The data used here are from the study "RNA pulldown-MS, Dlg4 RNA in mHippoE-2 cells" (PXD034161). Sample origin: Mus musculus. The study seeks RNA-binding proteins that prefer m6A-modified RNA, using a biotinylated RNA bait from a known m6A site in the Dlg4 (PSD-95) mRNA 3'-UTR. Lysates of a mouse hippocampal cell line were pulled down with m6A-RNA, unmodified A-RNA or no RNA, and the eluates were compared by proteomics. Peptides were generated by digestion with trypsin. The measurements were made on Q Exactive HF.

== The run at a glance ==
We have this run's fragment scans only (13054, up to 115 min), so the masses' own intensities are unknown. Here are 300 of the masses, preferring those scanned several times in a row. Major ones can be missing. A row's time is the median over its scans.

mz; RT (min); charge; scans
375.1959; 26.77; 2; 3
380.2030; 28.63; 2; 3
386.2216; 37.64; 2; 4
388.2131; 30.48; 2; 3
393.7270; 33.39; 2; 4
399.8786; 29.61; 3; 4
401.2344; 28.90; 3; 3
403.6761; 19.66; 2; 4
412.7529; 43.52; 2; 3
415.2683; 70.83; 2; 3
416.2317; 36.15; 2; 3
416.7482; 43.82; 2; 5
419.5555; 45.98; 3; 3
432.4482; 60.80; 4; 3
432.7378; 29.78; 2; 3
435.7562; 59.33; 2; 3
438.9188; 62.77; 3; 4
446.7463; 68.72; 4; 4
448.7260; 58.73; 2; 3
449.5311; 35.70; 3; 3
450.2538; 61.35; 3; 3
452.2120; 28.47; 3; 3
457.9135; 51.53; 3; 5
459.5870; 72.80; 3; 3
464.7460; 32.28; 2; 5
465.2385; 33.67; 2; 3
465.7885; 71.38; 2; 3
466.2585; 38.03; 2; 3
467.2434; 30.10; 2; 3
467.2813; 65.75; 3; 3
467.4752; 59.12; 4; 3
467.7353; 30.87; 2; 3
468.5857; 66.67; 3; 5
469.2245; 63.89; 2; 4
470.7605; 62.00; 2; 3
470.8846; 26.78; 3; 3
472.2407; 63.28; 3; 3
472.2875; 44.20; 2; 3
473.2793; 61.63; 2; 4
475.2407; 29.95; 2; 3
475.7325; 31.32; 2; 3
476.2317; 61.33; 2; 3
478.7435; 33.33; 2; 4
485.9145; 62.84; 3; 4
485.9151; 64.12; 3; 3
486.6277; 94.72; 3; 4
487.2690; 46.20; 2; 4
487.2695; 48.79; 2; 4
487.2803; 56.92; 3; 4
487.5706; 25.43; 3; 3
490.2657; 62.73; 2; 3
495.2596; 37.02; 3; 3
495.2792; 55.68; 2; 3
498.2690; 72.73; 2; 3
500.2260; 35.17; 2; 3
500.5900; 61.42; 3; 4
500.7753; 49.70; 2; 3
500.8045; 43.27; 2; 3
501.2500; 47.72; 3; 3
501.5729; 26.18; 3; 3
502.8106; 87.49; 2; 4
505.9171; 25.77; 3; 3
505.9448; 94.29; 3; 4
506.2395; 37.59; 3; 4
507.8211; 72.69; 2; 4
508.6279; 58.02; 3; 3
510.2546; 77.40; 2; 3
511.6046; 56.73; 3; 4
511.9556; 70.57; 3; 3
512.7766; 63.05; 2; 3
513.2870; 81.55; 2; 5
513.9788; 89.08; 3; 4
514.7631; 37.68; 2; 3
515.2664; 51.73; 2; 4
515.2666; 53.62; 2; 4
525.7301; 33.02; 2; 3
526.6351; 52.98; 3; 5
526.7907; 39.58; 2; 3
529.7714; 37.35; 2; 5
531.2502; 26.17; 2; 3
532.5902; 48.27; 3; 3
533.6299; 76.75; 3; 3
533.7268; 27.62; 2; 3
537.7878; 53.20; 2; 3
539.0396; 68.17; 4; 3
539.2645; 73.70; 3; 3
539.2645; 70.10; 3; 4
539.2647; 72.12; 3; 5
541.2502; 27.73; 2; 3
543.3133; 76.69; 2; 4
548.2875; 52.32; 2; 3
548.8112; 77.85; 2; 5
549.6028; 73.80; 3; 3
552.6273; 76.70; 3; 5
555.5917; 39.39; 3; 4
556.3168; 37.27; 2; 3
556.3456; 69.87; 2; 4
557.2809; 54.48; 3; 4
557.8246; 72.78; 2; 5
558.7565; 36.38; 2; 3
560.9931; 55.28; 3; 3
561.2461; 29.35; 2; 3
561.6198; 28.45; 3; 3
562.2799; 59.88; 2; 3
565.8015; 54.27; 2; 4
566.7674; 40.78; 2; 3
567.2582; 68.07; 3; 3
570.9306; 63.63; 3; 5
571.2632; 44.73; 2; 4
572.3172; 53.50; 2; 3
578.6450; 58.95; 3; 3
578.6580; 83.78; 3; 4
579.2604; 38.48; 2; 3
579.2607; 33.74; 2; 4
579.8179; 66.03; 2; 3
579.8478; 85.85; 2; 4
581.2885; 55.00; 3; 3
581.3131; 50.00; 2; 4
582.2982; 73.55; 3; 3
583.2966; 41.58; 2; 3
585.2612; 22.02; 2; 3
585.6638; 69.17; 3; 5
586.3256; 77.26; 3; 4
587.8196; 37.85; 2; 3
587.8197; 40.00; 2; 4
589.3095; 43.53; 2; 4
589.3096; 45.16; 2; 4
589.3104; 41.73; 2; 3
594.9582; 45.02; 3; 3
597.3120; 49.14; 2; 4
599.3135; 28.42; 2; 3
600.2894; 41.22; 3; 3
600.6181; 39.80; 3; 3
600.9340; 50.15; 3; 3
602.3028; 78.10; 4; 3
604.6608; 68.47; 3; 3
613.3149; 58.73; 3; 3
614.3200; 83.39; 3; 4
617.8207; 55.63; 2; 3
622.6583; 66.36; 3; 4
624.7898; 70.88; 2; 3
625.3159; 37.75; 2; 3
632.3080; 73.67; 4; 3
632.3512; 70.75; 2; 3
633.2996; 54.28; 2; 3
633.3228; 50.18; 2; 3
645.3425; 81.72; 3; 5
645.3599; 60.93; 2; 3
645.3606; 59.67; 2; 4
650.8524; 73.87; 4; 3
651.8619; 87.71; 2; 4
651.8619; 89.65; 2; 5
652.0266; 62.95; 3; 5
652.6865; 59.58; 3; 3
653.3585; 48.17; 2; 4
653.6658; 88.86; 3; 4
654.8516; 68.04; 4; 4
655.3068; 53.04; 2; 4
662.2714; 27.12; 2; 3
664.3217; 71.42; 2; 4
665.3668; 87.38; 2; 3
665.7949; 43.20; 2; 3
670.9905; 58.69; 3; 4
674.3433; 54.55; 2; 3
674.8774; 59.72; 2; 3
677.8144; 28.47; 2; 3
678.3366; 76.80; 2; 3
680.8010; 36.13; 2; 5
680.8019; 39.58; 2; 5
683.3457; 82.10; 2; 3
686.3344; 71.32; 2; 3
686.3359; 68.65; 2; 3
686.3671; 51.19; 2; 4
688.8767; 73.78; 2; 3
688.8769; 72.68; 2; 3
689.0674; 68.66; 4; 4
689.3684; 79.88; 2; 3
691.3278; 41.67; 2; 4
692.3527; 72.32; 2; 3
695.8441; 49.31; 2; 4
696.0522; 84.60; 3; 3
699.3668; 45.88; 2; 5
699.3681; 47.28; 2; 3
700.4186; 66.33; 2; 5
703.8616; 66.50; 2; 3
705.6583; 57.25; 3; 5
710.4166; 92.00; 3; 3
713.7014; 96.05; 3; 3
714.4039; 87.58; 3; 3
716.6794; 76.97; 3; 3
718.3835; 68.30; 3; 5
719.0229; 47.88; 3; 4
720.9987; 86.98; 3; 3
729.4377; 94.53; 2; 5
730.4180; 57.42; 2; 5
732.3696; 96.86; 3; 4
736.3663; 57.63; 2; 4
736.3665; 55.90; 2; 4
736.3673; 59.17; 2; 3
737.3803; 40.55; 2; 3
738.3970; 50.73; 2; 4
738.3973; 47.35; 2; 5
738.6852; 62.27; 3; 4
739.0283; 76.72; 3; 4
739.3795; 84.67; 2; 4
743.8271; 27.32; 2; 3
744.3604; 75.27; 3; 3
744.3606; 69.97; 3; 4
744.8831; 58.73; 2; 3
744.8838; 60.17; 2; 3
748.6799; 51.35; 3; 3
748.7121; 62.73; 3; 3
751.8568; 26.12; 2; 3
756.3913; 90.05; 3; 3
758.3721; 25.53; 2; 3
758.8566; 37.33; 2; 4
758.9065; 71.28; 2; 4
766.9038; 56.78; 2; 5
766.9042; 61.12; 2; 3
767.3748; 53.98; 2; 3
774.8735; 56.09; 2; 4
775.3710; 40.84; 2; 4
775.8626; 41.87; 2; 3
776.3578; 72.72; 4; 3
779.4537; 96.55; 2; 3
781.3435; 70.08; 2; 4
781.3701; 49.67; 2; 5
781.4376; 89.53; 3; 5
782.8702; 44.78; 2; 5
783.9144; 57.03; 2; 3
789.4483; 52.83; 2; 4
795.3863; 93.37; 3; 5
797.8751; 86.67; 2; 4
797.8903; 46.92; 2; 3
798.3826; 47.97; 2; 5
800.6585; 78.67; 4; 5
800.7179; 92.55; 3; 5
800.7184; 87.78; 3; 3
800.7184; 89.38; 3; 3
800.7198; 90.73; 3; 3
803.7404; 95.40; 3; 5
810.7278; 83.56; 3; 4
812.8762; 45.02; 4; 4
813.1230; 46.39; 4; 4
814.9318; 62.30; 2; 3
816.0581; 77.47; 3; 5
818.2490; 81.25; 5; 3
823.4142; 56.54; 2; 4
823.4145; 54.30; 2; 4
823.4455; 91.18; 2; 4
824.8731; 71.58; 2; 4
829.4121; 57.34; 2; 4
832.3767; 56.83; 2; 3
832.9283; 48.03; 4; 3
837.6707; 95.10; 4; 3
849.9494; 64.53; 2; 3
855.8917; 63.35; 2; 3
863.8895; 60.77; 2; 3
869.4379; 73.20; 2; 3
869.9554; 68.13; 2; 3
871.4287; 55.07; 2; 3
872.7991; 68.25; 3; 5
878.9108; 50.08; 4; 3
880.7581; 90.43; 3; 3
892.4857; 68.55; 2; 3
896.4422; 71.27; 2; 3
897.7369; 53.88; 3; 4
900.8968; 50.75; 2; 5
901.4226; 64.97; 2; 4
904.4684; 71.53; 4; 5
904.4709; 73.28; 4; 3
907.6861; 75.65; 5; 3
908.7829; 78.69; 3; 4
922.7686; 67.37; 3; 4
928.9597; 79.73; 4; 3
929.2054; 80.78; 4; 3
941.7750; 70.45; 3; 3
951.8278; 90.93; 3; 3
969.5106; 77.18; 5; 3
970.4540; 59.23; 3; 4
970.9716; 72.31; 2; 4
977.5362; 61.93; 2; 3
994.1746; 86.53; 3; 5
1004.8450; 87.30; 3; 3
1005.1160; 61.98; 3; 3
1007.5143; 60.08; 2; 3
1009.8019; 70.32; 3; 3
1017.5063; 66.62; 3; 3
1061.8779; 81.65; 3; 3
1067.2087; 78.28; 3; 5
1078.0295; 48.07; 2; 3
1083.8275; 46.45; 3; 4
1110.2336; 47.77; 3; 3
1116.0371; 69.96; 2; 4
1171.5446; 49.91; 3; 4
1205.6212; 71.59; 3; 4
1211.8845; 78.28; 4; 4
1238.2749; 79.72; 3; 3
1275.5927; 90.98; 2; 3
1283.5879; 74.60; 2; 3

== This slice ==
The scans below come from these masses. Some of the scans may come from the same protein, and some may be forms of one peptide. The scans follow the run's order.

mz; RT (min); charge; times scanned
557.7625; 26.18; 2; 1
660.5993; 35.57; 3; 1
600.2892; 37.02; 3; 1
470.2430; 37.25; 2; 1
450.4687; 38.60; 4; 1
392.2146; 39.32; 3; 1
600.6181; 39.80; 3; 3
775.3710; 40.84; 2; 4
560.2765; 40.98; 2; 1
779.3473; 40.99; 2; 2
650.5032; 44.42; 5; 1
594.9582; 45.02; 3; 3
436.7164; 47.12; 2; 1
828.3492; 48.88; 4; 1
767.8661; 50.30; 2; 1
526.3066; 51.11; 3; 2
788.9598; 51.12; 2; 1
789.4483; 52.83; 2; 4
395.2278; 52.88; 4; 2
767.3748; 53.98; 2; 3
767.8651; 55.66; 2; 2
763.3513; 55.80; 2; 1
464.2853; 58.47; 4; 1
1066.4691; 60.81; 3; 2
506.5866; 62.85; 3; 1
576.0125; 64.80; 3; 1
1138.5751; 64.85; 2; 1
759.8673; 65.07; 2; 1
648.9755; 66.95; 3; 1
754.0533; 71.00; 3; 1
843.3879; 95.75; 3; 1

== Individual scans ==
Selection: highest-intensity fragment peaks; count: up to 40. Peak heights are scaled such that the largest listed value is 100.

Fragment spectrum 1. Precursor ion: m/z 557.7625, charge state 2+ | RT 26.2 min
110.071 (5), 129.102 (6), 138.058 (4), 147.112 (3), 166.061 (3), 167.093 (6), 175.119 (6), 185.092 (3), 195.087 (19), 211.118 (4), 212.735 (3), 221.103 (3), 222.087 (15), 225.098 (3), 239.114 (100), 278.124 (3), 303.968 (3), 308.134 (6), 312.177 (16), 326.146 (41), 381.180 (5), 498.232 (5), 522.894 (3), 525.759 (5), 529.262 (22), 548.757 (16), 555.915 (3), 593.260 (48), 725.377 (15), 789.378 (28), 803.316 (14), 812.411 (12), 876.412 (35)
Best match: THSPVPDM(+15.99)SK
Confidence: near certain
Protein: Zinc finger CCHC domain-containing protein 8 (Zcchc8, Q9CYA6)
Peak assignments:
ion	m/z
y1 +K	147.112
y3 +M(+15.99)S	381.180
y5 +PD	593.260
y7 +PV	789.378
y8 +S	876.412
b2 +TH	239.114
b3 +S	326.146
y1-H2O	129.102
y5-CH4SO	529.262
y8-CH4SO	812.411
y9-H2O(2+)	498.232
b2-H2O	221.103
b3-H2O	308.134
a2	211.118
parent-H2O(2+)	548.757
int SP	185.092
int HS	225.098
immonium H	110.071

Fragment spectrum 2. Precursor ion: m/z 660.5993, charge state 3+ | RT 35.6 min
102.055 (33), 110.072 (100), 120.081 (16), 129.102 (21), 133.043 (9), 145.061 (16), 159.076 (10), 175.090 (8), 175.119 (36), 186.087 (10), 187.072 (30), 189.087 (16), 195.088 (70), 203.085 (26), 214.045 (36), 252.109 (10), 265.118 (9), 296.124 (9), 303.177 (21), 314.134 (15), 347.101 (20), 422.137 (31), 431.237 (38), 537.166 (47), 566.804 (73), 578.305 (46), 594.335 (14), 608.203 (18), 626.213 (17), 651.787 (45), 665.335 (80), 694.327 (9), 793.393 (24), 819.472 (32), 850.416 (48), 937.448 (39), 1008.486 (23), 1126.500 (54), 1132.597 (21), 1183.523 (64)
Best match: EYM(+15.99)DAC(+57.02)GEASGQSFQQR
Confidence: near certain
Protein: Zinc finger CCHC domain-containing protein 8 (Zcchc8, Q9CYA6)
Peak assignments:
ion	m/z
y1 +R	175.119
y2 +Q	303.177
y3 +Q	431.237
y4 +F	578.305
y5 +S	665.335
y6 +Q	793.393
y7 +G	850.416
y8 +S	937.448
y9 +A	1008.486
b5	626.213
b3-H2O	422.137
b4-H2O	537.166
b5-H2O	608.203
a1	102.055
a2	265.118
int SG	145.061
int AS	159.076
int GQ	186.087
int DA	187.072
int DAC(+57.02)	347.101
immonium F	120.081
immonium C(cam)	133.043

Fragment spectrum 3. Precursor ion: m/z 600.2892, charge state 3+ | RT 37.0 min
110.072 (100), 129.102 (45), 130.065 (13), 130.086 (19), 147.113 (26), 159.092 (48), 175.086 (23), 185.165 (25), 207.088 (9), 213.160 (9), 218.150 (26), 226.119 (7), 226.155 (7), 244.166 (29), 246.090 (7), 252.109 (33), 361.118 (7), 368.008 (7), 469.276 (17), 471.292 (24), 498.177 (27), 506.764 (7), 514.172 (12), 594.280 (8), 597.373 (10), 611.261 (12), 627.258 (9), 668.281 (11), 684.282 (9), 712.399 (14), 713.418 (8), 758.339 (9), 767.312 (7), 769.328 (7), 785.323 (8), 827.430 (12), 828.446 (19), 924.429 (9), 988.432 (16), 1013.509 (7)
Best match: HNM(+15.99)DIGTWDNKGPVAK
Confidence: near certain
Protein: YTH domain-containing family protein 2 (Ythdf2, Q91YT7)
Peak assignments:
ion	m/z
y1 +K	147.113
y2 +A	218.150
y5 +GPV	471.292
y8 +DNK	828.446
b2 +HN	252.109
b4 +M(+15.99)D	514.172
b5 +I	627.258
b6 +G	684.282
b7 +T	785.323
y1-H2O	129.102
y1-NH3	130.086
b7-H2O	767.312
parent-H2O(3+)	594.280
immonium H	110.072
immonium W	159.092

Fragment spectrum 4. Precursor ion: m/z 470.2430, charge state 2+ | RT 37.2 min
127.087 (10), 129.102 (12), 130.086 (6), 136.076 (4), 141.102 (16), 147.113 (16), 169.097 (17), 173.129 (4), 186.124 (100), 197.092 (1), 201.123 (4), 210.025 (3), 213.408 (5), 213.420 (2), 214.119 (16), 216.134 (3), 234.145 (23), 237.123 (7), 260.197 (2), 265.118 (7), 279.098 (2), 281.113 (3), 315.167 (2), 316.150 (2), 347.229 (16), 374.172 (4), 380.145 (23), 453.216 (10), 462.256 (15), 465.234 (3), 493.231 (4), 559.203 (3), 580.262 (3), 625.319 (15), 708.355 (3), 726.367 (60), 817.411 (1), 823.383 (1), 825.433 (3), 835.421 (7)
Best match: NVTYDLSK
Confidence: near certain
Protein: Zinc finger CCHC domain-containing protein 8 (Zcchc8, Q9CYA6)
Peak assignments:
ion	m/z
y1 +K	147.113
y2 +S	234.145
y3 +L	347.229
y4 +D	462.256
y5 +Y	625.319
y6 +T	726.367
y7 +V	825.433
b2 +NV	214.119
b3 +T	315.167
y1-H2O	129.102
y1-NH3	130.086
y2-H2O	216.134
y6-H2O	708.355
b2-NH3	197.092
a2	186.124
int VT-CO	173.129
int VT	201.123
int TY-CO	237.123
int TY	265.118
int YD	279.098
int DLS	316.150
int TYD	380.145
int TYDL	493.231
immonium Y	136.076

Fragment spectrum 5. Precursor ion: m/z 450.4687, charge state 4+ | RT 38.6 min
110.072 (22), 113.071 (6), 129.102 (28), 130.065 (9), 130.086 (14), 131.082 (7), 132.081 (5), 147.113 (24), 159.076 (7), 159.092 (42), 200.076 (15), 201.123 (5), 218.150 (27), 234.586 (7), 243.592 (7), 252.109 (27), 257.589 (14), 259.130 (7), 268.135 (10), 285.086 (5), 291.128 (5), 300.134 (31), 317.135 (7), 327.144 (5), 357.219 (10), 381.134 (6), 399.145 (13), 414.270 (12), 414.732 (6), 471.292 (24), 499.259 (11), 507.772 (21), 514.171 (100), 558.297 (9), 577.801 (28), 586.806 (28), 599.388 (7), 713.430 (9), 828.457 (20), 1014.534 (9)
Same neutral mass as scan 3, in a different charge state, but 2 min later. The peaks in common include scan 3's b2, b4, y1, y2, y5 and y8.
Best match: HNM(+15.99)DIGTWDNKGPVAK
Confidence: near certain
Protein: YTH domain-containing family protein 2 (Ythdf2, Q91YT7)
Peak assignments:
ion	m/z
y1 +K	147.113
y2 +A	218.150
y4 +PV	414.270
y5 +G	471.292
y6 +K	599.388
y7 +N	713.430
y7(2+)	357.219
y8 +D	828.457
y8(2+)	414.732
y9 +W	1014.534
y9(2+)	507.772
y10(2+) +T	558.297
y11(2+) +G	586.806
b2 +HN	252.109
b3 +M(+15.99)	399.145
b3(2+)	200.076
b4 +D	514.171
b4(2+)	257.589
y1-H2O	129.102
y1-NH3	130.086
y2-NH3	201.123
y9-NH3(2+)	499.259
y11-H2O(2+)	577.801
b3-H2O	381.134
int GT-CO	131.082
int GT	159.076
immonium H	110.072
immonium W	159.092

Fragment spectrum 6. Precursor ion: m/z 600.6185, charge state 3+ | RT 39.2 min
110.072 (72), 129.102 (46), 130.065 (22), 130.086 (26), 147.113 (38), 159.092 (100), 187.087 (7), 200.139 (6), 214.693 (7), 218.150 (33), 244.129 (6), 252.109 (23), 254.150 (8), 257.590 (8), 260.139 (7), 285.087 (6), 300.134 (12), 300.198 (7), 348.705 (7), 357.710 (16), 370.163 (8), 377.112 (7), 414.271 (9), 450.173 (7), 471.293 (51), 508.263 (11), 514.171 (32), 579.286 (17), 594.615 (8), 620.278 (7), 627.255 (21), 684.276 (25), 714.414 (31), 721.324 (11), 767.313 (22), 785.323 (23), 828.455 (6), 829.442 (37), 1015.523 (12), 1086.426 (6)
Relative to scan 3, the neutral mass is about 0.99 Da heavier. Shared peaks include scan 3's b2, b4, b5, b6, b7, y1, y2 and y5. Moved by the same mass: that scan's y8 to 829.442.
Best match: HNM(+15.99)DIGTWDN(+0.98)KGPVAK
Confidence: near certain
Protein: YTH domain-containing family protein 2 (Ythdf2, Q91YT7)
Peak assignments:
ion	m/z
y1 +K	147.113
y2 +A	218.150
y4 +PV	414.271
y5 +G	471.293
y6(2+) +K	300.198
y7 +N(+0.98)	714.414
y7(2+)	357.710
y8 +D	829.442
y9 +W	1015.523
y9(2+)	508.263
b2 +HN	252.109
b4 +M(+15.99)D	514.171
b4(2+)	257.590
b5 +I	627.255
b6 +G	684.276
b7 +T	785.323
b9 +WD	1086.426
y1-H2O	129.102
y1-NH3	130.086
y2-H2O	200.139
b4-CH4SO	450.173
b6-CH4SO	620.278
b7-CH4SO	721.324
b7-H2O	767.313
parent-CH4SO(3+)	579.286
parent-H2O(3+)	594.615
int N(+0.98)K	244.129
int GPV	254.150
int NM(+15.99)D	377.112
immonium H	110.072
immonium W	159.092

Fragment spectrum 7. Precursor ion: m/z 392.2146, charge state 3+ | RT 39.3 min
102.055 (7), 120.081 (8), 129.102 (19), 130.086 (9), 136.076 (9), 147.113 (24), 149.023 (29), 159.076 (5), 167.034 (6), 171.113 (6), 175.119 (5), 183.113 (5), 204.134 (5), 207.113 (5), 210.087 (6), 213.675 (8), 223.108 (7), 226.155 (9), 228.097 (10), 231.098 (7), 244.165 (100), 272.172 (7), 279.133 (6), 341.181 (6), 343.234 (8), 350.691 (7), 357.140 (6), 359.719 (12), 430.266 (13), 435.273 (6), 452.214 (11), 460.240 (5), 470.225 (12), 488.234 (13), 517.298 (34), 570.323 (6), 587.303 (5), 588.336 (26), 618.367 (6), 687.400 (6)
Best match: LGSTEVASSVPK
Confidence: near certain
Protein: YTH domain-containing family protein 2 (Ythdf2, Q91YT7)
Peak assignments:
ion	m/z
y1 +K	147.113
y2 +P	244.165
y3 +V	343.234
y4 +S	430.266
y5 +S	517.298
y6 +A	588.336
y7 +V	687.400
b2 +LG	171.113
b5 +STE	488.234
b6 +V	587.303
y1-H2O	129.102
y1-NH3	130.086
y2-H2O	226.155
y6-H2O	570.323
b4-H2O	341.181
b5-H2O	470.225
a5	460.240
int AS	159.076
int TE	231.098
immonium E	102.055

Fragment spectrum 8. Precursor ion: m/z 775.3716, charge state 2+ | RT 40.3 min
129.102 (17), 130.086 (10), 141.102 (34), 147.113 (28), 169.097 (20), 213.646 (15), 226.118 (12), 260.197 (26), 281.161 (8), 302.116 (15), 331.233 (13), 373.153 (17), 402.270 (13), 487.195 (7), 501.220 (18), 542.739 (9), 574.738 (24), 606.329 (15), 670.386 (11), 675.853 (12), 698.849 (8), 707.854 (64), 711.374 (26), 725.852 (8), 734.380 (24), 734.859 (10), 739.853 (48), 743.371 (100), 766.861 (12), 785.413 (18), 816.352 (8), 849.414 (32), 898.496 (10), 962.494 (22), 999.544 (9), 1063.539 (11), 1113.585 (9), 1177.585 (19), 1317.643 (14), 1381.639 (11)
Best match: APGM(+15.99)NTIDQGM(+15.99)AALK
Confidence: near certain
Protein: YTH domain-containing family protein 2 (Ythdf2, Q91YT7)
Peak assignments:
ion	m/z
y1 +K	147.113
y2 +L	260.197
y3 +A	331.233
y4 +A	402.270
y6 +GM(+15.99)	606.329
y7 +Q	734.380
y8 +D	849.414
y9 +I	962.494
y10 +T	1063.539
y11 +N	1177.585
y13 +GM(+15.99)	1381.639
y14(2+) +P	739.853
b2 +AP	169.097
b3 +G	226.118
b4 +M(+15.99)	373.153
b5 +N	487.195
b8 +TID	816.352
y1-H2O	129.102
y1-NH3	130.086
y7-CH4SO	670.386
y8-CH4SO	785.413
y9-CH4SO	898.496
y10-CH4SO	999.544
y11-CH4SO	1113.585
y13-CH4SO	1317.643
y14-CH4SO(2+)	707.854
a2	141.102
parent-CH4SO(2+)	743.371
parent-NH3(2+)	766.861
int PGM(+15.99)	302.116

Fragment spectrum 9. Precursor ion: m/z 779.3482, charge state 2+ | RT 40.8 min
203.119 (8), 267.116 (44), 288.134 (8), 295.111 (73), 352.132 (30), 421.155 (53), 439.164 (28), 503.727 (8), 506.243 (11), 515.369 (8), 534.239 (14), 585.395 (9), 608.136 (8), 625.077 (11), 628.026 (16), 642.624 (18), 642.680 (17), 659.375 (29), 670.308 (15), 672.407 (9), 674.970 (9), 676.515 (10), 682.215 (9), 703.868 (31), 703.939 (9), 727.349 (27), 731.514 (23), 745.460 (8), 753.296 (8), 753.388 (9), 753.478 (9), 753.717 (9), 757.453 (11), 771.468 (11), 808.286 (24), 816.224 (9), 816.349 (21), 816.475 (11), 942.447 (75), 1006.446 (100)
Best match: M(+15.99)FGSIPM(+15.99)QAC(+57.02)QQK
Confidence: very likely
Protein: Zinc finger CCHC domain-containing protein 8 (Zcchc8, Q9CYA6)
Peak assignments:
ion	m/z
y8	1006.446
y8(2+)	503.727
b2 +M(+15.99)F	295.111
b3 +G	352.132
b4 +S	439.164
y8-CH4SO	942.447
b3-CH4SO	288.134
b4-H2O	421.155
b5-H2O	534.239
a2	267.116

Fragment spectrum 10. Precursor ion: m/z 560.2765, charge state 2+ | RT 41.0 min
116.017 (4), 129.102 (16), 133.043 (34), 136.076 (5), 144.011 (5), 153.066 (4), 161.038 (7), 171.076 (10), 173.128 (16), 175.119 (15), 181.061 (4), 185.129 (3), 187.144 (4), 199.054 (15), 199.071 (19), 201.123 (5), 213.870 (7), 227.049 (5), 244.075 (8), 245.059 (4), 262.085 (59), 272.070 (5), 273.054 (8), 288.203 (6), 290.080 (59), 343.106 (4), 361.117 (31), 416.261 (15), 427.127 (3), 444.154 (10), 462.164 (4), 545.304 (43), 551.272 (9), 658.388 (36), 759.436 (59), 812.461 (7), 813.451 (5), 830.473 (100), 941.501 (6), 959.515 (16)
Best match: C(+57.02)EATIEQLR
Confidence: near certain
Protein: Zinc finger CCHC domain-containing protein 8 (Zcchc8, Q9CYA6)
Peak assignments:
ion	m/z
y1 +R	175.119
y2 +L	288.203
y3 +Q	416.261
y4 +E	545.304
y5 +I	658.388
y6 +T	759.436
y7 +A	830.473
y8 +E	959.515
b2 +C(+57.02)E	290.080
b3 +A	361.117
b4 +T	462.164
y7-H2O	812.461
y7-NH3	813.451
y8-H2O	941.501
b2-H2O	272.070
b3-H2O	343.106
b4-H2O	444.154
a1	133.043
a2	262.085
parent-H2O(2+)	551.272

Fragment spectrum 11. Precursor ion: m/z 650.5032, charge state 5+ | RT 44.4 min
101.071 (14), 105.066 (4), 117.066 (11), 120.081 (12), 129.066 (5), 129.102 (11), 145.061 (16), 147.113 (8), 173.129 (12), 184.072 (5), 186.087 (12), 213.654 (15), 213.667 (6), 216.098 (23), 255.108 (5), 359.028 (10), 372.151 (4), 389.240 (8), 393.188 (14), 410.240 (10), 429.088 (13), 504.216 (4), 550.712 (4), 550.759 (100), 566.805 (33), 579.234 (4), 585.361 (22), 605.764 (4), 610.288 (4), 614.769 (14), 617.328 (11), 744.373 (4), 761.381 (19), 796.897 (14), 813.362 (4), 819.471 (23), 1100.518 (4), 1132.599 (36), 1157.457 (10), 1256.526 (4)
Best match: GSGFGHNGVDGN(+0.98)GVGQSQAGSGSTPSEPHPVLEK
Confidence: very likely
Lower-ranked matches: GSGFGHN(+0.98)GVDGNGVGQSQAGSGSTPSEPHPVLEK - long shot
Protein: YTH domain-containing family protein 2 (Ythdf2, Q91YT7)
Peak assignments (best match):
ion	m/z
y1 +K	147.113
y3 +LE	389.240
y5 +PV	585.361
y7 +PH	819.471
y7(2+)	410.240
y10 +PSE	1132.599
y10(2+)	566.805
y11(2+) +T	617.328
y15(2+)	761.381
y16(2+) +A	796.897
y31(5+)	610.288
b2 +GS	145.061
b9	813.362
b13	1157.457
b13(2+)	579.234
b14 +V	1256.526
y1-H2O	129.102
b3-H2O	184.072
a2	117.066
int AG	129.066
int GQ	186.087
int QS	216.098
immonium Q	101.071
immonium F	120.081

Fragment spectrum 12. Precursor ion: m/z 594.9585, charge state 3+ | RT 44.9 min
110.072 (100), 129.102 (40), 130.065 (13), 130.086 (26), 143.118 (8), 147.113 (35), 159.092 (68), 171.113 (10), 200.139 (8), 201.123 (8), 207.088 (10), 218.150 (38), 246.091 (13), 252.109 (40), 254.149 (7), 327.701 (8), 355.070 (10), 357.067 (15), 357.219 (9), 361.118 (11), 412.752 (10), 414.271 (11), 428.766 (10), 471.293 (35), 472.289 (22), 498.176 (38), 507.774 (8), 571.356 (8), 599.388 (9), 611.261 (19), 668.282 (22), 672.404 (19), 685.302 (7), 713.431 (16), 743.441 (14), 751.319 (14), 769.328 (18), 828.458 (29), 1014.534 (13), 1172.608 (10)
Against scan 5, this peptide measures about 15.99 Da lighter. Recurring here: scan 5's y4, y5, y6, y7, y7(2+), y8, y9 and y9(2+). Moved by the same mass: scan 5's b4 to 498.176.
Best match: HNMDIGTWDNKGPVAK
Confidence: near certain
Protein: YTH domain-containing family protein 2 (Ythdf2, Q91YT7)
Peak assignments:
ion	m/z
y1 +K	147.113
y2 +A	218.150
y4 +PV	414.271
y5 +G	471.293
y6 +K	599.388
y7 +N	713.431
y7(2+)	357.219
y8 +D	828.458
y9 +W	1014.534
y9(2+)	507.774
y11 +GT	1172.608
b2 +HN	252.109
b4 +MD	498.176
b5 +I	611.261
b6 +G	668.282
b7 +T	769.328
b12(2+)	685.302
y1-H2O	129.102
y1-NH3	130.086
y2-H2O	200.139
y2-NH3	201.123
b7-H2O	751.319
int IG-CO	143.118
int IG	171.113
int NM	246.091
int GPV	254.149
int NMD	361.118
immonium H	110.072
immonium W	159.092

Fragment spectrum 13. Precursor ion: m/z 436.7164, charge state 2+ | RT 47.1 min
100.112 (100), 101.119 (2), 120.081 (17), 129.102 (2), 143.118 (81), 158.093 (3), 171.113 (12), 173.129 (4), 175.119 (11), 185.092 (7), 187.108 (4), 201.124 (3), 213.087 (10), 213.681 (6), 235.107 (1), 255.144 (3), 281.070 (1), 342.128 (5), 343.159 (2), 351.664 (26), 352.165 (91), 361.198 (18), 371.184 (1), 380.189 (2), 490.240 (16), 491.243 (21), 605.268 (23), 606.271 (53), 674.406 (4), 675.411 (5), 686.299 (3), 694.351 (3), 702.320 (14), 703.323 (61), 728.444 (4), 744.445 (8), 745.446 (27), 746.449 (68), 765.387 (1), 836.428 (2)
Best match: GIPDEWR
Confidence: near certain
Protein: Zinc finger CCHC domain-containing protein 8 (Zcchc8, Q9CYA6)
Peak assignments:
ion	m/z
y1 +R	175.119
y2 +W	361.198
y3 +E	490.240
y4 +D	605.268
y5 +P	702.320
y5(2+)	351.664
b2 +GI	171.113
y1-NH3	158.093
a2	143.118
int PDE	342.128

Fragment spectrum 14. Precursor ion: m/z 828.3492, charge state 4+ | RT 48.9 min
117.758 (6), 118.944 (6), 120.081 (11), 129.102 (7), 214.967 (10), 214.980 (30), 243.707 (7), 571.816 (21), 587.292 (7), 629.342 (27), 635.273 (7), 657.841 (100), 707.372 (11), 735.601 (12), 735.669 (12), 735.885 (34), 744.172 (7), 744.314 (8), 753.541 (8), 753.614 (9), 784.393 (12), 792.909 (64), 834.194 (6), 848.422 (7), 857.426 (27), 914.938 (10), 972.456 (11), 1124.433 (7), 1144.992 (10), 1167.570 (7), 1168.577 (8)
Best match: FKDDEEEEDDDDDENGVGDAELQEQLRR
Confidence: very likely
Protein: Zinc finger CCHC domain-containing protein 8 (Zcchc8, Q9CYA6)
Peak assignments:
ion	m/z
y9(2+)	571.816
y11(2+) +GD	657.841
y12(2+) +V	707.372
y13(2+) +G	735.885
y14(2+) +N	792.909
y15(2+) +E	857.426
y16(2+) +D	914.938
y17(2+) +D	972.456
y20(2+) +DDD	1144.992
b5	635.273
y14-NH3(2+)	784.393
y15-H2O(2+)	848.422
immonium F	120.081

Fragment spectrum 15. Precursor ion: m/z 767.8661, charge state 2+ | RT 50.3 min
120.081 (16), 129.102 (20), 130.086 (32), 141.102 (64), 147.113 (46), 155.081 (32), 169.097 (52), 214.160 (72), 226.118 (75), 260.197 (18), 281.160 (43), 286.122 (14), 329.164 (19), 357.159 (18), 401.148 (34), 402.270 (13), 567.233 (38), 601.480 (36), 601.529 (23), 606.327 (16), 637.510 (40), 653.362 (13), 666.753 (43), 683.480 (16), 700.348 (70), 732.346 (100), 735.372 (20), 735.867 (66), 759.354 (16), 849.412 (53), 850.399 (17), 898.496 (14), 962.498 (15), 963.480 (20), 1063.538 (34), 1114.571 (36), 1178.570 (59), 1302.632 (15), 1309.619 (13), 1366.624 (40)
Against scan 8, the neutral mass is about 15.01 Da lighter. Recurring here: scan 8's b3, y1, y2, y4, y6, y8, y9 and y10. Shifted by that mass, divided by the ion's charge: scan 8's y13 to 1366.624, y14(2+) to 732.346.
Best match: APGMN(+0.98)TIDQGM(+15.99)AALK
Confidence: very likely
Lower-ranked matches: APGMNTIDQ(+0.98)GM(+15.99)AALK - long shot
Protein: YTH domain-containing family protein 2 (Ythdf2, Q91YT7)
Peak assignments (best match):
ion	m/z
y1 +K	147.113
y2 +L	260.197
y4 +AA	402.270
y6 +GM(+15.99)	606.327
y8 +DQ	849.412
y9 +I	962.498
y10 +T	1063.538
y11 +N(+0.98)	1178.570
y12 +M	1309.619
y13 +G	1366.624
y14(2+) +P	732.346
b2 +AP	169.097
b3 +G	226.118
b4 +M	357.159
y1-H2O	129.102
y1-NH3	130.086
y9-CH4SO	898.496
y11-CH4SO	1114.571
y13-CH4SO	1302.632
y14-CH4SO(2+)	700.348
a2	141.102
a4	329.164
parent-CH4SO(2+)	735.867
parent-NH3(2+)	759.354
int PG	155.081
int PGM	286.122
int PGMN(+0.98)	401.148

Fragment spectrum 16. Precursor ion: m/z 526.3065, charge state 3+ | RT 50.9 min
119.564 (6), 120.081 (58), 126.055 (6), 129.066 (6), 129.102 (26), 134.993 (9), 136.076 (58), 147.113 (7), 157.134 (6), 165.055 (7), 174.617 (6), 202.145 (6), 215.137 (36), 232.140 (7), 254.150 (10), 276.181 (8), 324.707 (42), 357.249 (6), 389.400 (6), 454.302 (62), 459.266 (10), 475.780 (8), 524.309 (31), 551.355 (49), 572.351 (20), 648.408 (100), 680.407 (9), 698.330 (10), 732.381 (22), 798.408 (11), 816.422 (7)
Best match: TKNGIAGSSLPPPPIK
Confidence: very likely
Protein: YTH domain-containing family protein 2 (Ythdf2, Q91YT7)
Peak assignments:
ion	m/z
y1 +K	147.113
y3 +PI	357.249
y4 +P	454.302
y5 +P	551.355
y5(2+)	276.181
y6 +P	648.408
y6(2+)	324.707
b9	816.422
y1-H2O	129.102
b9-H2O	798.408
int AG	129.066

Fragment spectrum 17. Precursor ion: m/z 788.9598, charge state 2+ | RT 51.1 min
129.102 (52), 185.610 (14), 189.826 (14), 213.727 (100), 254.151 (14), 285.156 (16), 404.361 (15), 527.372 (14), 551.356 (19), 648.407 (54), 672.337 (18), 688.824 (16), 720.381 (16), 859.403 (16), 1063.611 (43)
Best match: TKNGIAGSSLPPPPIK
Confidence: toss-up
Protein: YTH domain-containing family protein 2 (Ythdf2, Q91YT7), if the peptide is right
Peak assignments:
ion	m/z
y5	551.356
y6 +P	648.407
y11	1063.611
y1-H2O	129.102
int NGI	285.156

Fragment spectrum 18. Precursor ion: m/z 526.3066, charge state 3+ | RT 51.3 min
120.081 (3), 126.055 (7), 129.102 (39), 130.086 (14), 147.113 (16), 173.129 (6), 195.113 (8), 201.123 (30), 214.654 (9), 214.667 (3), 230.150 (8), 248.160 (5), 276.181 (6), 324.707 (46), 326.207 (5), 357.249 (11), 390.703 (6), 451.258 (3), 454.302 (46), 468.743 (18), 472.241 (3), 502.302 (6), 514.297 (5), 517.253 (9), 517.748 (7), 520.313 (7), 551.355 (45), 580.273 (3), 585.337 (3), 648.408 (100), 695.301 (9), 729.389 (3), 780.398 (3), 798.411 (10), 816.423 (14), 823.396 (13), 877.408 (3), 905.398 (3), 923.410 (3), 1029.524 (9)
The same precursor as scan 16 and at about the same time. Recurring here: scan 16's b9, y1, y3, y4, y5, y5(2+), y6 and y6(2+).
Best match: TKNGIAGSSLPPPPIK
Confidence: near certain
Protein: YTH domain-containing family protein 2 (Ythdf2, Q91YT7)
Peak assignments:
ion	m/z
y1 +K	147.113
y3 +PI	357.249
y4 +P	454.302
y5 +P	551.355
y5(2+)	276.181
y6 +P	648.408
y6(2+)	324.707
b2 +TK	230.150
b5 +NGI	514.297
b6 +A	585.337
b8 +GS	729.389
b9 +S	816.423
y1-H2O	129.102
y1-NH3	130.086
b9-H2O	798.411
int SL-CO	173.129
int PP	195.113
int SL	201.123
int PPPPI	502.302

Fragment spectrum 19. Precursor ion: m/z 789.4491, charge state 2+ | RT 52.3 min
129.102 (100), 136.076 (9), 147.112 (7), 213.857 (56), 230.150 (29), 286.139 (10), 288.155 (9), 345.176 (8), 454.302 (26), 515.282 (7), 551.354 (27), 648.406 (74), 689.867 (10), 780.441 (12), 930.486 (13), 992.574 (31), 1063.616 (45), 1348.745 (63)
Against scan 18, the neutral mass is about 0.99 Da heavier. Recurring here: that scan's b2, y1, y4, y5 and y6. Moved by the same mass: scan 18's b5 to 515.282.
Best match: TKN(+0.98)GIAGSSLPPPPIK
Confidence: near certain
Protein: YTH domain-containing family protein 2 (Ythdf2, Q91YT7)
Peak assignments:
ion	m/z
y1 +K	147.112
y4 +PPI	454.302
y5 +P	551.354
y6 +P	648.406
y10	992.574
y11 +A	1063.616
y14 +N(+0.98)GI	1348.745
b2 +TK	230.150
b3 +N(+0.98)	345.176
b5 +GI	515.282
b10	930.486
y1-H2O	129.102
parent-H2O(2+)	780.441
int N(+0.98)GI	286.139
int SSL	288.155

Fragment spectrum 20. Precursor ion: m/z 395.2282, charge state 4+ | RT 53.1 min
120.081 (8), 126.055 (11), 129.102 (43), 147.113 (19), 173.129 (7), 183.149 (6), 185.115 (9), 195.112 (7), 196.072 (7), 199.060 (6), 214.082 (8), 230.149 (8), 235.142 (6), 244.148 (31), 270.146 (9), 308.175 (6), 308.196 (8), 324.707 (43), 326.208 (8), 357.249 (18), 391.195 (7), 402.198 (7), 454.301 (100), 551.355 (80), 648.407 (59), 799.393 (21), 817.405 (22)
Same neutral mass as scan 19, in a different charge state. The peaks in common include that scan's b2, y1, y4, y5 and y6.
Best match: TKN(+0.98)GIAGSSLPPPPIK
Confidence: very likely
Protein: YTH domain-containing family protein 2 (Ythdf2, Q91YT7)
Peak assignments:
ion	m/z
y1 +K	147.113
y3 +PI	357.249
y4 +P	454.301
y5 +P	551.355
y6 +P	648.407
y6(2+)	324.707
b2 +TK	230.149
b4 +N(+0.98)G	402.198
b9	817.405
y1-H2O	129.102
b9-H2O	799.393
int PP	195.112
int LPP	308.196

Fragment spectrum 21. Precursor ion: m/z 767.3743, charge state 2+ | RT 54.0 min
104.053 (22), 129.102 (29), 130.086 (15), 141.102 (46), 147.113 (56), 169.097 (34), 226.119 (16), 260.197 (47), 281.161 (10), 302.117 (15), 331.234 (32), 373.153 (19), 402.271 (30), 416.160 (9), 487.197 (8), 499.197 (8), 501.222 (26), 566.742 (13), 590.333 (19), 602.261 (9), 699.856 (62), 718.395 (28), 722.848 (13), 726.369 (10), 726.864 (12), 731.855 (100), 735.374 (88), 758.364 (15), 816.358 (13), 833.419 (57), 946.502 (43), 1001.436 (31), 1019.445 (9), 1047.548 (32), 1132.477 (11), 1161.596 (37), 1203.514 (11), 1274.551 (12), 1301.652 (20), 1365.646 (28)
Compared with scan 8, this peptide measures about 15.99 Da lighter. Recurring here: that scan's b3, b4, b5, b8, y1, y2, y3 and y4. Shifted by that mass: scan 8's y6 to 590.333, y7 to 718.395, y8 to 833.419, y9 to 946.502, y10 to 1047.548.
Best match: APGM(+15.99)NTIDQGMAALK
Confidence: near certain
Protein: YTH domain-containing family protein 2 (Ythdf2, Q91YT7)
Peak assignments:
ion	m/z
y1 +K	147.113
y2 +L	260.197
y3 +A	331.234
y4 +A	402.271
y6 +GM	590.333
y7 +Q	718.395
y8 +D	833.419
y9 +I	946.502
y10 +T	1047.548
y11 +N	1161.596
y13 +GM(+15.99)	1365.646
y14(2+) +P	731.855
b2 +AP	169.097
b3 +G	226.119
b4 +M(+15.99)	373.153
b5 +N	487.197
b8 +TID	816.358
b10 +QG	1001.436
b11 +M	1132.477
b12 +A	1203.514
b13 +A	1274.551
y1-H2O	129.102
y1-NH3	130.086
y13-CH4SO	1301.652
y14-CH4SO(2+)	699.856
y14-H2O(2+)	722.848
a2	141.102
parent-CH4SO(2+)	735.374
parent-H2O(2+)	758.364
int PGM(+15.99)	302.117
int PGM(+15.99)N	416.160
immonium M	104.053

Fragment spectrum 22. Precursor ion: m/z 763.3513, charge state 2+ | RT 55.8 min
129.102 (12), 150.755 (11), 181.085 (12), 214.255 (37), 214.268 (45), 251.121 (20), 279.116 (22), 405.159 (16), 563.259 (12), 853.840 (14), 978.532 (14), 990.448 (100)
Best match: MFGSIPMQAC(+57.02)QQK
Confidence: very likely
Protein: Zinc finger CCHC domain-containing protein 8 (Zcchc8, Q9CYA6)
Peak assignments:
ion	m/z
y4	563.259
y8	990.448
b2 +MF	279.116
y1-H2O	129.102
b4-H2O	405.159
a2	251.121

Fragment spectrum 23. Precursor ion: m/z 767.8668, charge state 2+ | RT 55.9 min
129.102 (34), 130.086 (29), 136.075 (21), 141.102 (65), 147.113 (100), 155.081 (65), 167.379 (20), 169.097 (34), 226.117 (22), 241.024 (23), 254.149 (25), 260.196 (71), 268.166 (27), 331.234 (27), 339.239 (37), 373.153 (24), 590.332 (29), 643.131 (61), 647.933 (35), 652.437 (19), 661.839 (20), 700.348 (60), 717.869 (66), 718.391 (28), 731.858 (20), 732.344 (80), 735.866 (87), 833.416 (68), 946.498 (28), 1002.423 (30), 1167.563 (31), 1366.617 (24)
The same precursor as scan 15, but 6 min later. A modification may sit on another residue here, which would move the fragments between the two sites. Recurring here: that scan's b2, b3, y1, y2, y13 and y14(2+).
Best match: APGM(+15.99)N(+0.98)TIDQGMAALK
Confidence: very likely
Protein: YTH domain-containing family protein 2 (Ythdf2, Q91YT7)
Peak assignments:
ion	m/z
y1 +K	147.113
y2 +L	260.196
y3 +A	331.234
y6 +GMA	590.332
y7 +Q	718.391
y8 +D	833.416
y9 +I	946.498
y13	1366.617
y14(2+) +P	732.344
b2 +AP	169.097
b3 +G	226.117
b4 +M(+15.99)	373.153
b10	1002.423
y1-H2O	129.102
y1-NH3	130.086
y14-CH4SO(2+)	700.348
a2	141.102
parent-CH4SO(2+)	735.866
int PG	155.081

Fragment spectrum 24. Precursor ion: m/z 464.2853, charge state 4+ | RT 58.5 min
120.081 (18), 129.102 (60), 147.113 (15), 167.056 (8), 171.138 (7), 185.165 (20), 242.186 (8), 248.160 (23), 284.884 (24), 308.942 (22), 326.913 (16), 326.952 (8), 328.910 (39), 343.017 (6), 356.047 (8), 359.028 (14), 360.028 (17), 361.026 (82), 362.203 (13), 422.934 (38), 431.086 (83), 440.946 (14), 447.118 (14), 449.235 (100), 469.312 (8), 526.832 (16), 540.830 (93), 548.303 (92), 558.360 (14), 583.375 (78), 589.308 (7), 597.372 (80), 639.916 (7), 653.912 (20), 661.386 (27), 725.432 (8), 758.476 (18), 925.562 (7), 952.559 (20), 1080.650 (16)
Best match: KLNILTRPSGILVSNTK
Confidence: near certain
Protein: Zinc finger CCHC domain-containing protein 8 (Zcchc8, Q9CYA6)
Peak assignments:
ion	m/z
y1 +K	147.113
y2 +T	248.160
y3 +N	362.203
y4 +S	449.235
y5 +V	548.303
y6 +L	661.386
b2 +KL	242.186
b4 +NI	469.312
b10	1080.650
b10(2+)	540.830
b11(2+) +I	597.372
b12(2+) +L	653.912
y1-H2O	129.102

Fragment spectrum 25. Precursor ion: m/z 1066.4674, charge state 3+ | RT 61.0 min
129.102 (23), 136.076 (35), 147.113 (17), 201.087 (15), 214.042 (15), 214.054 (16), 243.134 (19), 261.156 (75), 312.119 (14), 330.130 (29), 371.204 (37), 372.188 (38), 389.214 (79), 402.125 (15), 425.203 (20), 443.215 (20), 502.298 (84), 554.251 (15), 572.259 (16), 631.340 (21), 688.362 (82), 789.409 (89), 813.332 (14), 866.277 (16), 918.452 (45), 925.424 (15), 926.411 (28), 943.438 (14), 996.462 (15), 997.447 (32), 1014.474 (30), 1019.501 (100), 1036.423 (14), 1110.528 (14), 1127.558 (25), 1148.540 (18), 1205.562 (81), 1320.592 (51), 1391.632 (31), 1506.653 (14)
Best match: EAELENSGLALYDGNDDADGETETGEIQNK
Confidence: near certain
Protein: Zinc finger CCHC domain-containing protein 8 (Zcchc8, Q9CYA6)
Peak assignments:
ion	m/z
y1 +K	147.113
y2 +N	261.156
y3 +Q	389.214
y4 +I	502.298
y5 +E	631.340
y6 +G	688.362
y7 +T	789.409
y8 +E	918.452
y9 +T	1019.501
y10 +E	1148.540
y11 +G	1205.562
y12 +D	1320.592
y13 +A	1391.632
y14 +D	1506.653
b2 +EA	201.087
b3 +E	330.130
b4 +L	443.215
b5 +E	572.259
b9	943.438
b10 +A	1014.474
b11 +L	1127.558
y1-H2O	129.102
y3-H2O	371.204
y3-NH3	372.188
b3-H2O	312.119
b4-H2O	425.203
b5-H2O	554.251
b8-NH3	813.332
b9-H2O	925.424
b9-NH3	926.411
b10-H2O	996.462
b10-NH3	997.447
b11-NH3	1110.528
int EL	243.134
int DGND	402.125
immonium Y	136.076

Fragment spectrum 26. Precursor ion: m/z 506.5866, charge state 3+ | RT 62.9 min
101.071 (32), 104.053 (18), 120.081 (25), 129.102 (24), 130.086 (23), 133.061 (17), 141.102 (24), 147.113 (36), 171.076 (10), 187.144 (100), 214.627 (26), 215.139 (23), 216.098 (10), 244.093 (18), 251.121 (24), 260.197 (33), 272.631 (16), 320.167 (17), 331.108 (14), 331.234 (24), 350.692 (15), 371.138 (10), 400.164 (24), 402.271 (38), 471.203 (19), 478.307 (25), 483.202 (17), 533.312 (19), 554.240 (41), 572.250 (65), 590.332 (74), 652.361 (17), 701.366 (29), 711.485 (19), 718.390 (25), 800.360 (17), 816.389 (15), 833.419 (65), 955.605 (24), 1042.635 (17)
Against scan 21, this peptide measures about 16.00 Da lighter. Recurring here: scan 21's y1, y2, y3, y4, y6, y7 and y8. Moved by the same mass: scan 21's b5 to 471.203, b8 to 800.360.
Best match: APGMNTIDQGMAALK
Confidence: near certain
Protein: YTH domain-containing family protein 2 (Ythdf2, Q91YT7)
Peak assignments:
ion	m/z
y1 +K	147.113
y2 +L	260.197
y3 +A	331.234
y4 +A	402.271
y5 +M	533.312
y6 +G	590.332
y7 +Q	718.390
y8 +D	833.419
b5	471.203
b6 +T	572.250
b8 +ID	800.360
y1-H2O	129.102
y1-NH3	130.086
y7-NH3	701.366
y8-NH3	816.389
b6-H2O	554.240
a2	141.102
int TI-CO	187.144
int TI	215.139
int NT	216.098
int DQ	244.093
int PGMN	400.164
immonium Q	101.071
immonium M	104.053

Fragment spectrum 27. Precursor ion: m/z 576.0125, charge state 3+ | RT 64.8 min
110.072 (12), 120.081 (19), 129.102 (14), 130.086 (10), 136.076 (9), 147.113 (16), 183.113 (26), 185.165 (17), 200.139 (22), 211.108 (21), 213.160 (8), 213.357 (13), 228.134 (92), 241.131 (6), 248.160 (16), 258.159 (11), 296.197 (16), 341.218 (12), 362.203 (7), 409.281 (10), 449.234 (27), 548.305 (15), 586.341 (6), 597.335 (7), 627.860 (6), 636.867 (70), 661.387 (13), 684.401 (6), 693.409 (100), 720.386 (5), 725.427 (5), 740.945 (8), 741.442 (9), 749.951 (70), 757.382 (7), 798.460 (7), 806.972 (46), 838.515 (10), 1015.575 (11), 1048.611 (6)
Against scan 24, the neutral mass is about 128.10 Da lighter. Shared peaks include scan 24's y1, y2, y3, y4, y5 and y6. Shifted by that mass: that scan's b4 to 341.218 (b3 here).
Best match: LNILTRPSGILVSNTK
Confidence: near certain
Protein: Zinc finger CCHC domain-containing protein 8 (Zcchc8, Q9CYA6)
Peak assignments:
ion	m/z
y1 +K	147.113
y2 +T	248.160
y3 +N	362.203
y4 +S	449.234
y5 +V	548.305
y6 +L	661.387
y10	1015.575
y11(2+) +R	586.341
y12(2+) +T	636.867
y13(2+) +L	693.409
y14(2+) +I	749.951
y15(2+) +N	806.972
b2 +LN	228.134
b3 +I	341.218
y1-H2O	129.102
y1-NH3	130.086
y12-H2O(2+)	627.860
y13-H2O(2+)	684.401
y14-H2O(2+)	740.945
y14-NH3(2+)	741.442
y15-NH3(2+)	798.460
b2-NH3	211.108
b10-NH3	1048.611
a2	200.139
int LV-CO	185.165
int LV	213.160

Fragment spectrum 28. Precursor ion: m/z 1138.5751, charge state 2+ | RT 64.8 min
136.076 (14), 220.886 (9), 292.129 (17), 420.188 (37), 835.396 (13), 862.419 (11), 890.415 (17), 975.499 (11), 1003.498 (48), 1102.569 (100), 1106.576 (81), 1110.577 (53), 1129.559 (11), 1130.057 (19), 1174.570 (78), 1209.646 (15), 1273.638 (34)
Best match: YQQVFSHIVPLEGQEM(+15.99)QVK
Confidence: very likely
Protein: Zinc finger CCHC domain-containing protein 8 (Zcchc8, Q9CYA6)
Peak assignments:
ion	m/z
y7	835.396
y10 +PLE	1174.570
y11 +V	1273.638
b2 +YQ	292.129
b3 +Q	420.188
b7	890.415
b8 +I	1003.498
b9 +V	1102.569
y10-CH4SO	1110.577
y11-CH4SO	1209.646
a7	862.419
a8	975.499
parent-CH4SO(2+)	1106.576
parent-H2O(2+)	1129.559
parent-NH3(2+)	1130.057
immonium Y	136.076

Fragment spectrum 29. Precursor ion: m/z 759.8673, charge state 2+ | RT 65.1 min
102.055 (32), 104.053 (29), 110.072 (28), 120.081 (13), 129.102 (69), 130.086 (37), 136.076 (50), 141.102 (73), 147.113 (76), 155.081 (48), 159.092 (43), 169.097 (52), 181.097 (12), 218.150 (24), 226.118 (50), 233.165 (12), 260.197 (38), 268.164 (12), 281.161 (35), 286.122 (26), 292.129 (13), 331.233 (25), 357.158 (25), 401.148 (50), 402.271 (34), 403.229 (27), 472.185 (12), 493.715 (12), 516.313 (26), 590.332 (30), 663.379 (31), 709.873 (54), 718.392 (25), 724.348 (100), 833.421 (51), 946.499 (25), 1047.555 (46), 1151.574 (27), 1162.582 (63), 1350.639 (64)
Compared with scan 26, this peptide measures about 0.98 Da heavier. Shared peaks include that scan's y1, y2, y3, y4, y6, y7 and y8. Moved by the same mass: that scan's b5 to 472.185.
Best match: APGMN(+0.98)TIDQGMAALK
Confidence: near certain
Protein: YTH domain-containing family protein 2 (Ythdf2, Q91YT7)
Peak assignments:
ion	m/z
y1 +K	147.113
y2 +L	260.197
y3 +A	331.233
y4 +A	402.271
y6 +GM	590.332
y7 +Q	718.392
y8 +D	833.421
y9 +I	946.499
y10 +T	1047.555
y11 +N(+0.98)	1162.582
y13 +GM	1350.639
y14(2+) +P	724.348
b2 +AP	169.097
b3 +G	226.118
b4 +M	357.158
b5 +N(+0.98)	472.185
y1-H2O	129.102
y1-NH3	130.086
a2	141.102
int PG	155.081
int PGM	286.122
int PGMN(+0.98)	401.148
immonium M	104.053

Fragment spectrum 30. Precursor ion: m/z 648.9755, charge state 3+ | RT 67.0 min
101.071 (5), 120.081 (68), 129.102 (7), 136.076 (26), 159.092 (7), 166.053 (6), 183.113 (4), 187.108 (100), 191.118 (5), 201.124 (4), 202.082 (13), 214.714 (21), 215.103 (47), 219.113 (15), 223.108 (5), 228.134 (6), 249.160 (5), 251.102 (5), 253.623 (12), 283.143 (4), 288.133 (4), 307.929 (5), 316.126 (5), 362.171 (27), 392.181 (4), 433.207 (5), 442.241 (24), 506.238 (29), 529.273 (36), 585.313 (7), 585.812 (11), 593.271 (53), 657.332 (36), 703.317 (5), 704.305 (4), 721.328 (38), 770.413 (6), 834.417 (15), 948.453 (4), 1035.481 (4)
Best match: DVFASYLNSNIQSPSM(+15.99)R
Confidence: near certain
Protein: Zinc finger CCHC domain-containing protein 8 (Zcchc8, Q9CYA6)
Peak assignments:
ion	m/z
y4	506.238
y4(2+)	253.623
y5 +S	593.271
y6 +Q	721.328
y7 +I	834.417
y8 +N	948.453
y9 +S	1035.481
b2 +DV	215.103
b3 +F	362.171
b4 +A	433.207
y4-CH4SO	442.241
y5-CH4SO	529.273
y5-H2O(2+)	288.133
y6-CH4SO	657.332
y6-H2O	703.317
y6-NH3	704.305
y7-CH4SO	770.413
a2	187.108
int FA-CO	191.118
int NS	202.082
int FA	219.113
int SY-CO	223.108
int LN	228.134
int SY	251.102
int NSN	316.126
immonium Q	101.071
immonium F	120.081
immonium Y	136.076

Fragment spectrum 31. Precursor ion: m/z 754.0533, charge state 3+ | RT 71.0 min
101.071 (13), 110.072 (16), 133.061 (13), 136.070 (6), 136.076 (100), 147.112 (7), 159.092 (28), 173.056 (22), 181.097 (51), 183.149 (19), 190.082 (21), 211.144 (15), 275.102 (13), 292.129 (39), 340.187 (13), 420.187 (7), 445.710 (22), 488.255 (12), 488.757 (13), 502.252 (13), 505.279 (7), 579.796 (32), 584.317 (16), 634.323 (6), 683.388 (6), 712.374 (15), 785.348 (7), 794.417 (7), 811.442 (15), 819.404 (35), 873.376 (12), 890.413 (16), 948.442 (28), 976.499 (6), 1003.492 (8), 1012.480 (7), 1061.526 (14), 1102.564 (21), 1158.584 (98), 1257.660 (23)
Against scan 28, the neutral mass is about 16.00 Da lighter. Shared peaks include scan 28's b2, b3, b7, b8 and b9. Moved by the same mass: scan 28's y7 to 819.404, y10 to 1158.584, y11 to 1257.660.
Best match: YQQVFSHIVPLEGQEMQVK
Confidence: near certain
Protein: Zinc finger CCHC domain-containing protein 8 (Zcchc8, Q9CYA6)
Peak assignments:
ion	m/z
y1 +K	147.112
y4 +MQV	505.279
y5 +E	634.323
y7 +GQ	819.404
y8 +E	948.442
y9 +L	1061.526
y10 +P	1158.584
y10(2+)	579.796
y11 +V	1257.660
b2 +YQ	292.129
b3 +Q	420.187
b7	890.413
b7(2+)	445.710
b8 +I	1003.492
b8(2+)	502.252
b9 +V	1102.564
y4-NH3	488.255
y17-NH3(2+)	976.499
b2-NH3	275.102
b12-H2O(2+)	712.374
int PL-CO	183.149
int PL	211.144
int PLE	340.187
immonium Q	101.071
immonium H	110.072
immonium Y	136.076

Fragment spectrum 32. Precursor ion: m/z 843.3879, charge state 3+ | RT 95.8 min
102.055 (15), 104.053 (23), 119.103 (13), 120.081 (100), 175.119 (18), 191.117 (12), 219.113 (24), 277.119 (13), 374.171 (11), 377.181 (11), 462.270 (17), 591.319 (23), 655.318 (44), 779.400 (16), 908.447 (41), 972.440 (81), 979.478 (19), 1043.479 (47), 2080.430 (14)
Best match: FATGITPFEFENMAESTGM(+15.99)YLR
Confidence: very likely
Protein: Zinc finger CCHC domain-containing protein 8 (Zcchc8, Q9CYA6)
Peak assignments:
ion	m/z
y1 +R	175.119
y5	655.318
y8 +EST	972.440
y9 +A	1043.479
b2 +FA	219.113
b4 +TG	377.181
b6 +IT	591.319
y7-CH4SO	779.400
y8-CH4SO	908.447
y9-CH4SO	979.478
a2	191.117
int FE	277.119
int PFE	374.171
immonium E	102.055
immonium M	104.053
immonium F	120.081

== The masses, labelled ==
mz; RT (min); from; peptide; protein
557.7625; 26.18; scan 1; THSPVPDM(+15.99)SK; Zcchc8
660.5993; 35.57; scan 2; EYM(+15.99)DAC(+57.02)GEASGQSFQQR; Zcchc8
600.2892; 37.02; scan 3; HNM(+15.99)DIGTWDNKGPVAK; Ythdf2
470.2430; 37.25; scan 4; NVTYDLSK; Zcchc8
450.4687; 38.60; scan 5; HNM(+15.99)DIGTWDNKGPVAK; Ythdf2
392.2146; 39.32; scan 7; LGSTEVASSVPK; Ythdf2
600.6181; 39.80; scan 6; HNM(+15.99)DIGTWDN(+0.98)KGPVAK; Ythdf2
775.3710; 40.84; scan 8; APGM(+15.99)NTIDQGM(+15.99)AALK; Ythdf2
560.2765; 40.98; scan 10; C(+57.02)EATIEQLR; Zcchc8
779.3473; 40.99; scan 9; M(+15.99)FGSIPM(+15.99)QAC(+57.02)QQK; Zcchc8
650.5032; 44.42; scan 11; GSGFGHNGVDGN(+0.98)GVGQSQAGSGSTPSEPHPVLEK; Ythdf2
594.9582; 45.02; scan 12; HNMDIGTWDNKGPVAK; Ythdf2
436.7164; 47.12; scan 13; GIPDEWR; Zcchc8
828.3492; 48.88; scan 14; FKDDEEEEDDDDDENGVGDAELQEQLRR; Zcchc8
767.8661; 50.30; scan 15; APGMN(+0.98)TIDQGM(+15.99)AALK (site uncertain); Ythdf2
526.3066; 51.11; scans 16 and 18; TKNGIAGSSLPPPPIK; Ythdf2
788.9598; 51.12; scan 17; TKNGIAGSSLPPPPIK (uncertain); Ythdf2, if the peptide is right
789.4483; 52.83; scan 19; TKN(+0.98)GIAGSSLPPPPIK; Ythdf2
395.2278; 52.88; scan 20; TKN(+0.98)GIAGSSLPPPPIK; Ythdf2
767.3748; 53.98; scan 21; APGM(+15.99)NTIDQGMAALK; Ythdf2
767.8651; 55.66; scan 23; APGM(+15.99)N(+0.98)TIDQGMAALK; Ythdf2
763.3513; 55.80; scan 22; MFGSIPMQAC(+57.02)QQK; Zcchc8
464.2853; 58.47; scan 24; KLNILTRPSGILVSNTK; Zcchc8
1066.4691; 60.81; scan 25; EAELENSGLALYDGNDDADGETETGEIQNK; Zcchc8
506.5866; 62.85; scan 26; APGMNTIDQGMAALK; Ythdf2
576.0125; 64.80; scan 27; LNILTRPSGILVSNTK; Zcchc8
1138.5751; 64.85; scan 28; YQQVFSHIVPLEGQEM(+15.99)QVK; Zcchc8
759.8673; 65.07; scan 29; APGMN(+0.98)TIDQGMAALK; Ythdf2
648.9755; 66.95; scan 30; DVFASYLNSNIQSPSM(+15.99)R; Zcchc8
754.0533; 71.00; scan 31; YQQVFSHIVPLEGQEMQVK; Zcchc8
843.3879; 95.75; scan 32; FATGITPFEFENMAESTGM(+15.99)YLR; Zcchc8

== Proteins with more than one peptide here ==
- Scans 1, 2, 4, 9, 10, 13, 14, 22, 24, 25, 27, 28, 30, 31 and 32: 13 peptides of Zinc finger CCHC domain-containing protein 8 (Zcchc8, Q9CYA6). These scans cover residues 31-67, 76-92, 206-224, 260-276, 328-365, 379-415 and 658-689 of its 709 residues.
- Scans 3, 5, 6, 7, 8, 11, 12, 15, 16, 18, 19, 20, 21, 23, 26 and 29: 5 peptides of YTH domain-containing family protein 2 (Ythdf2, Q91YT7). These scans cover residues 179-205, 255-286 and 358-391 of its 579 residues. Scan 17 may belong here too.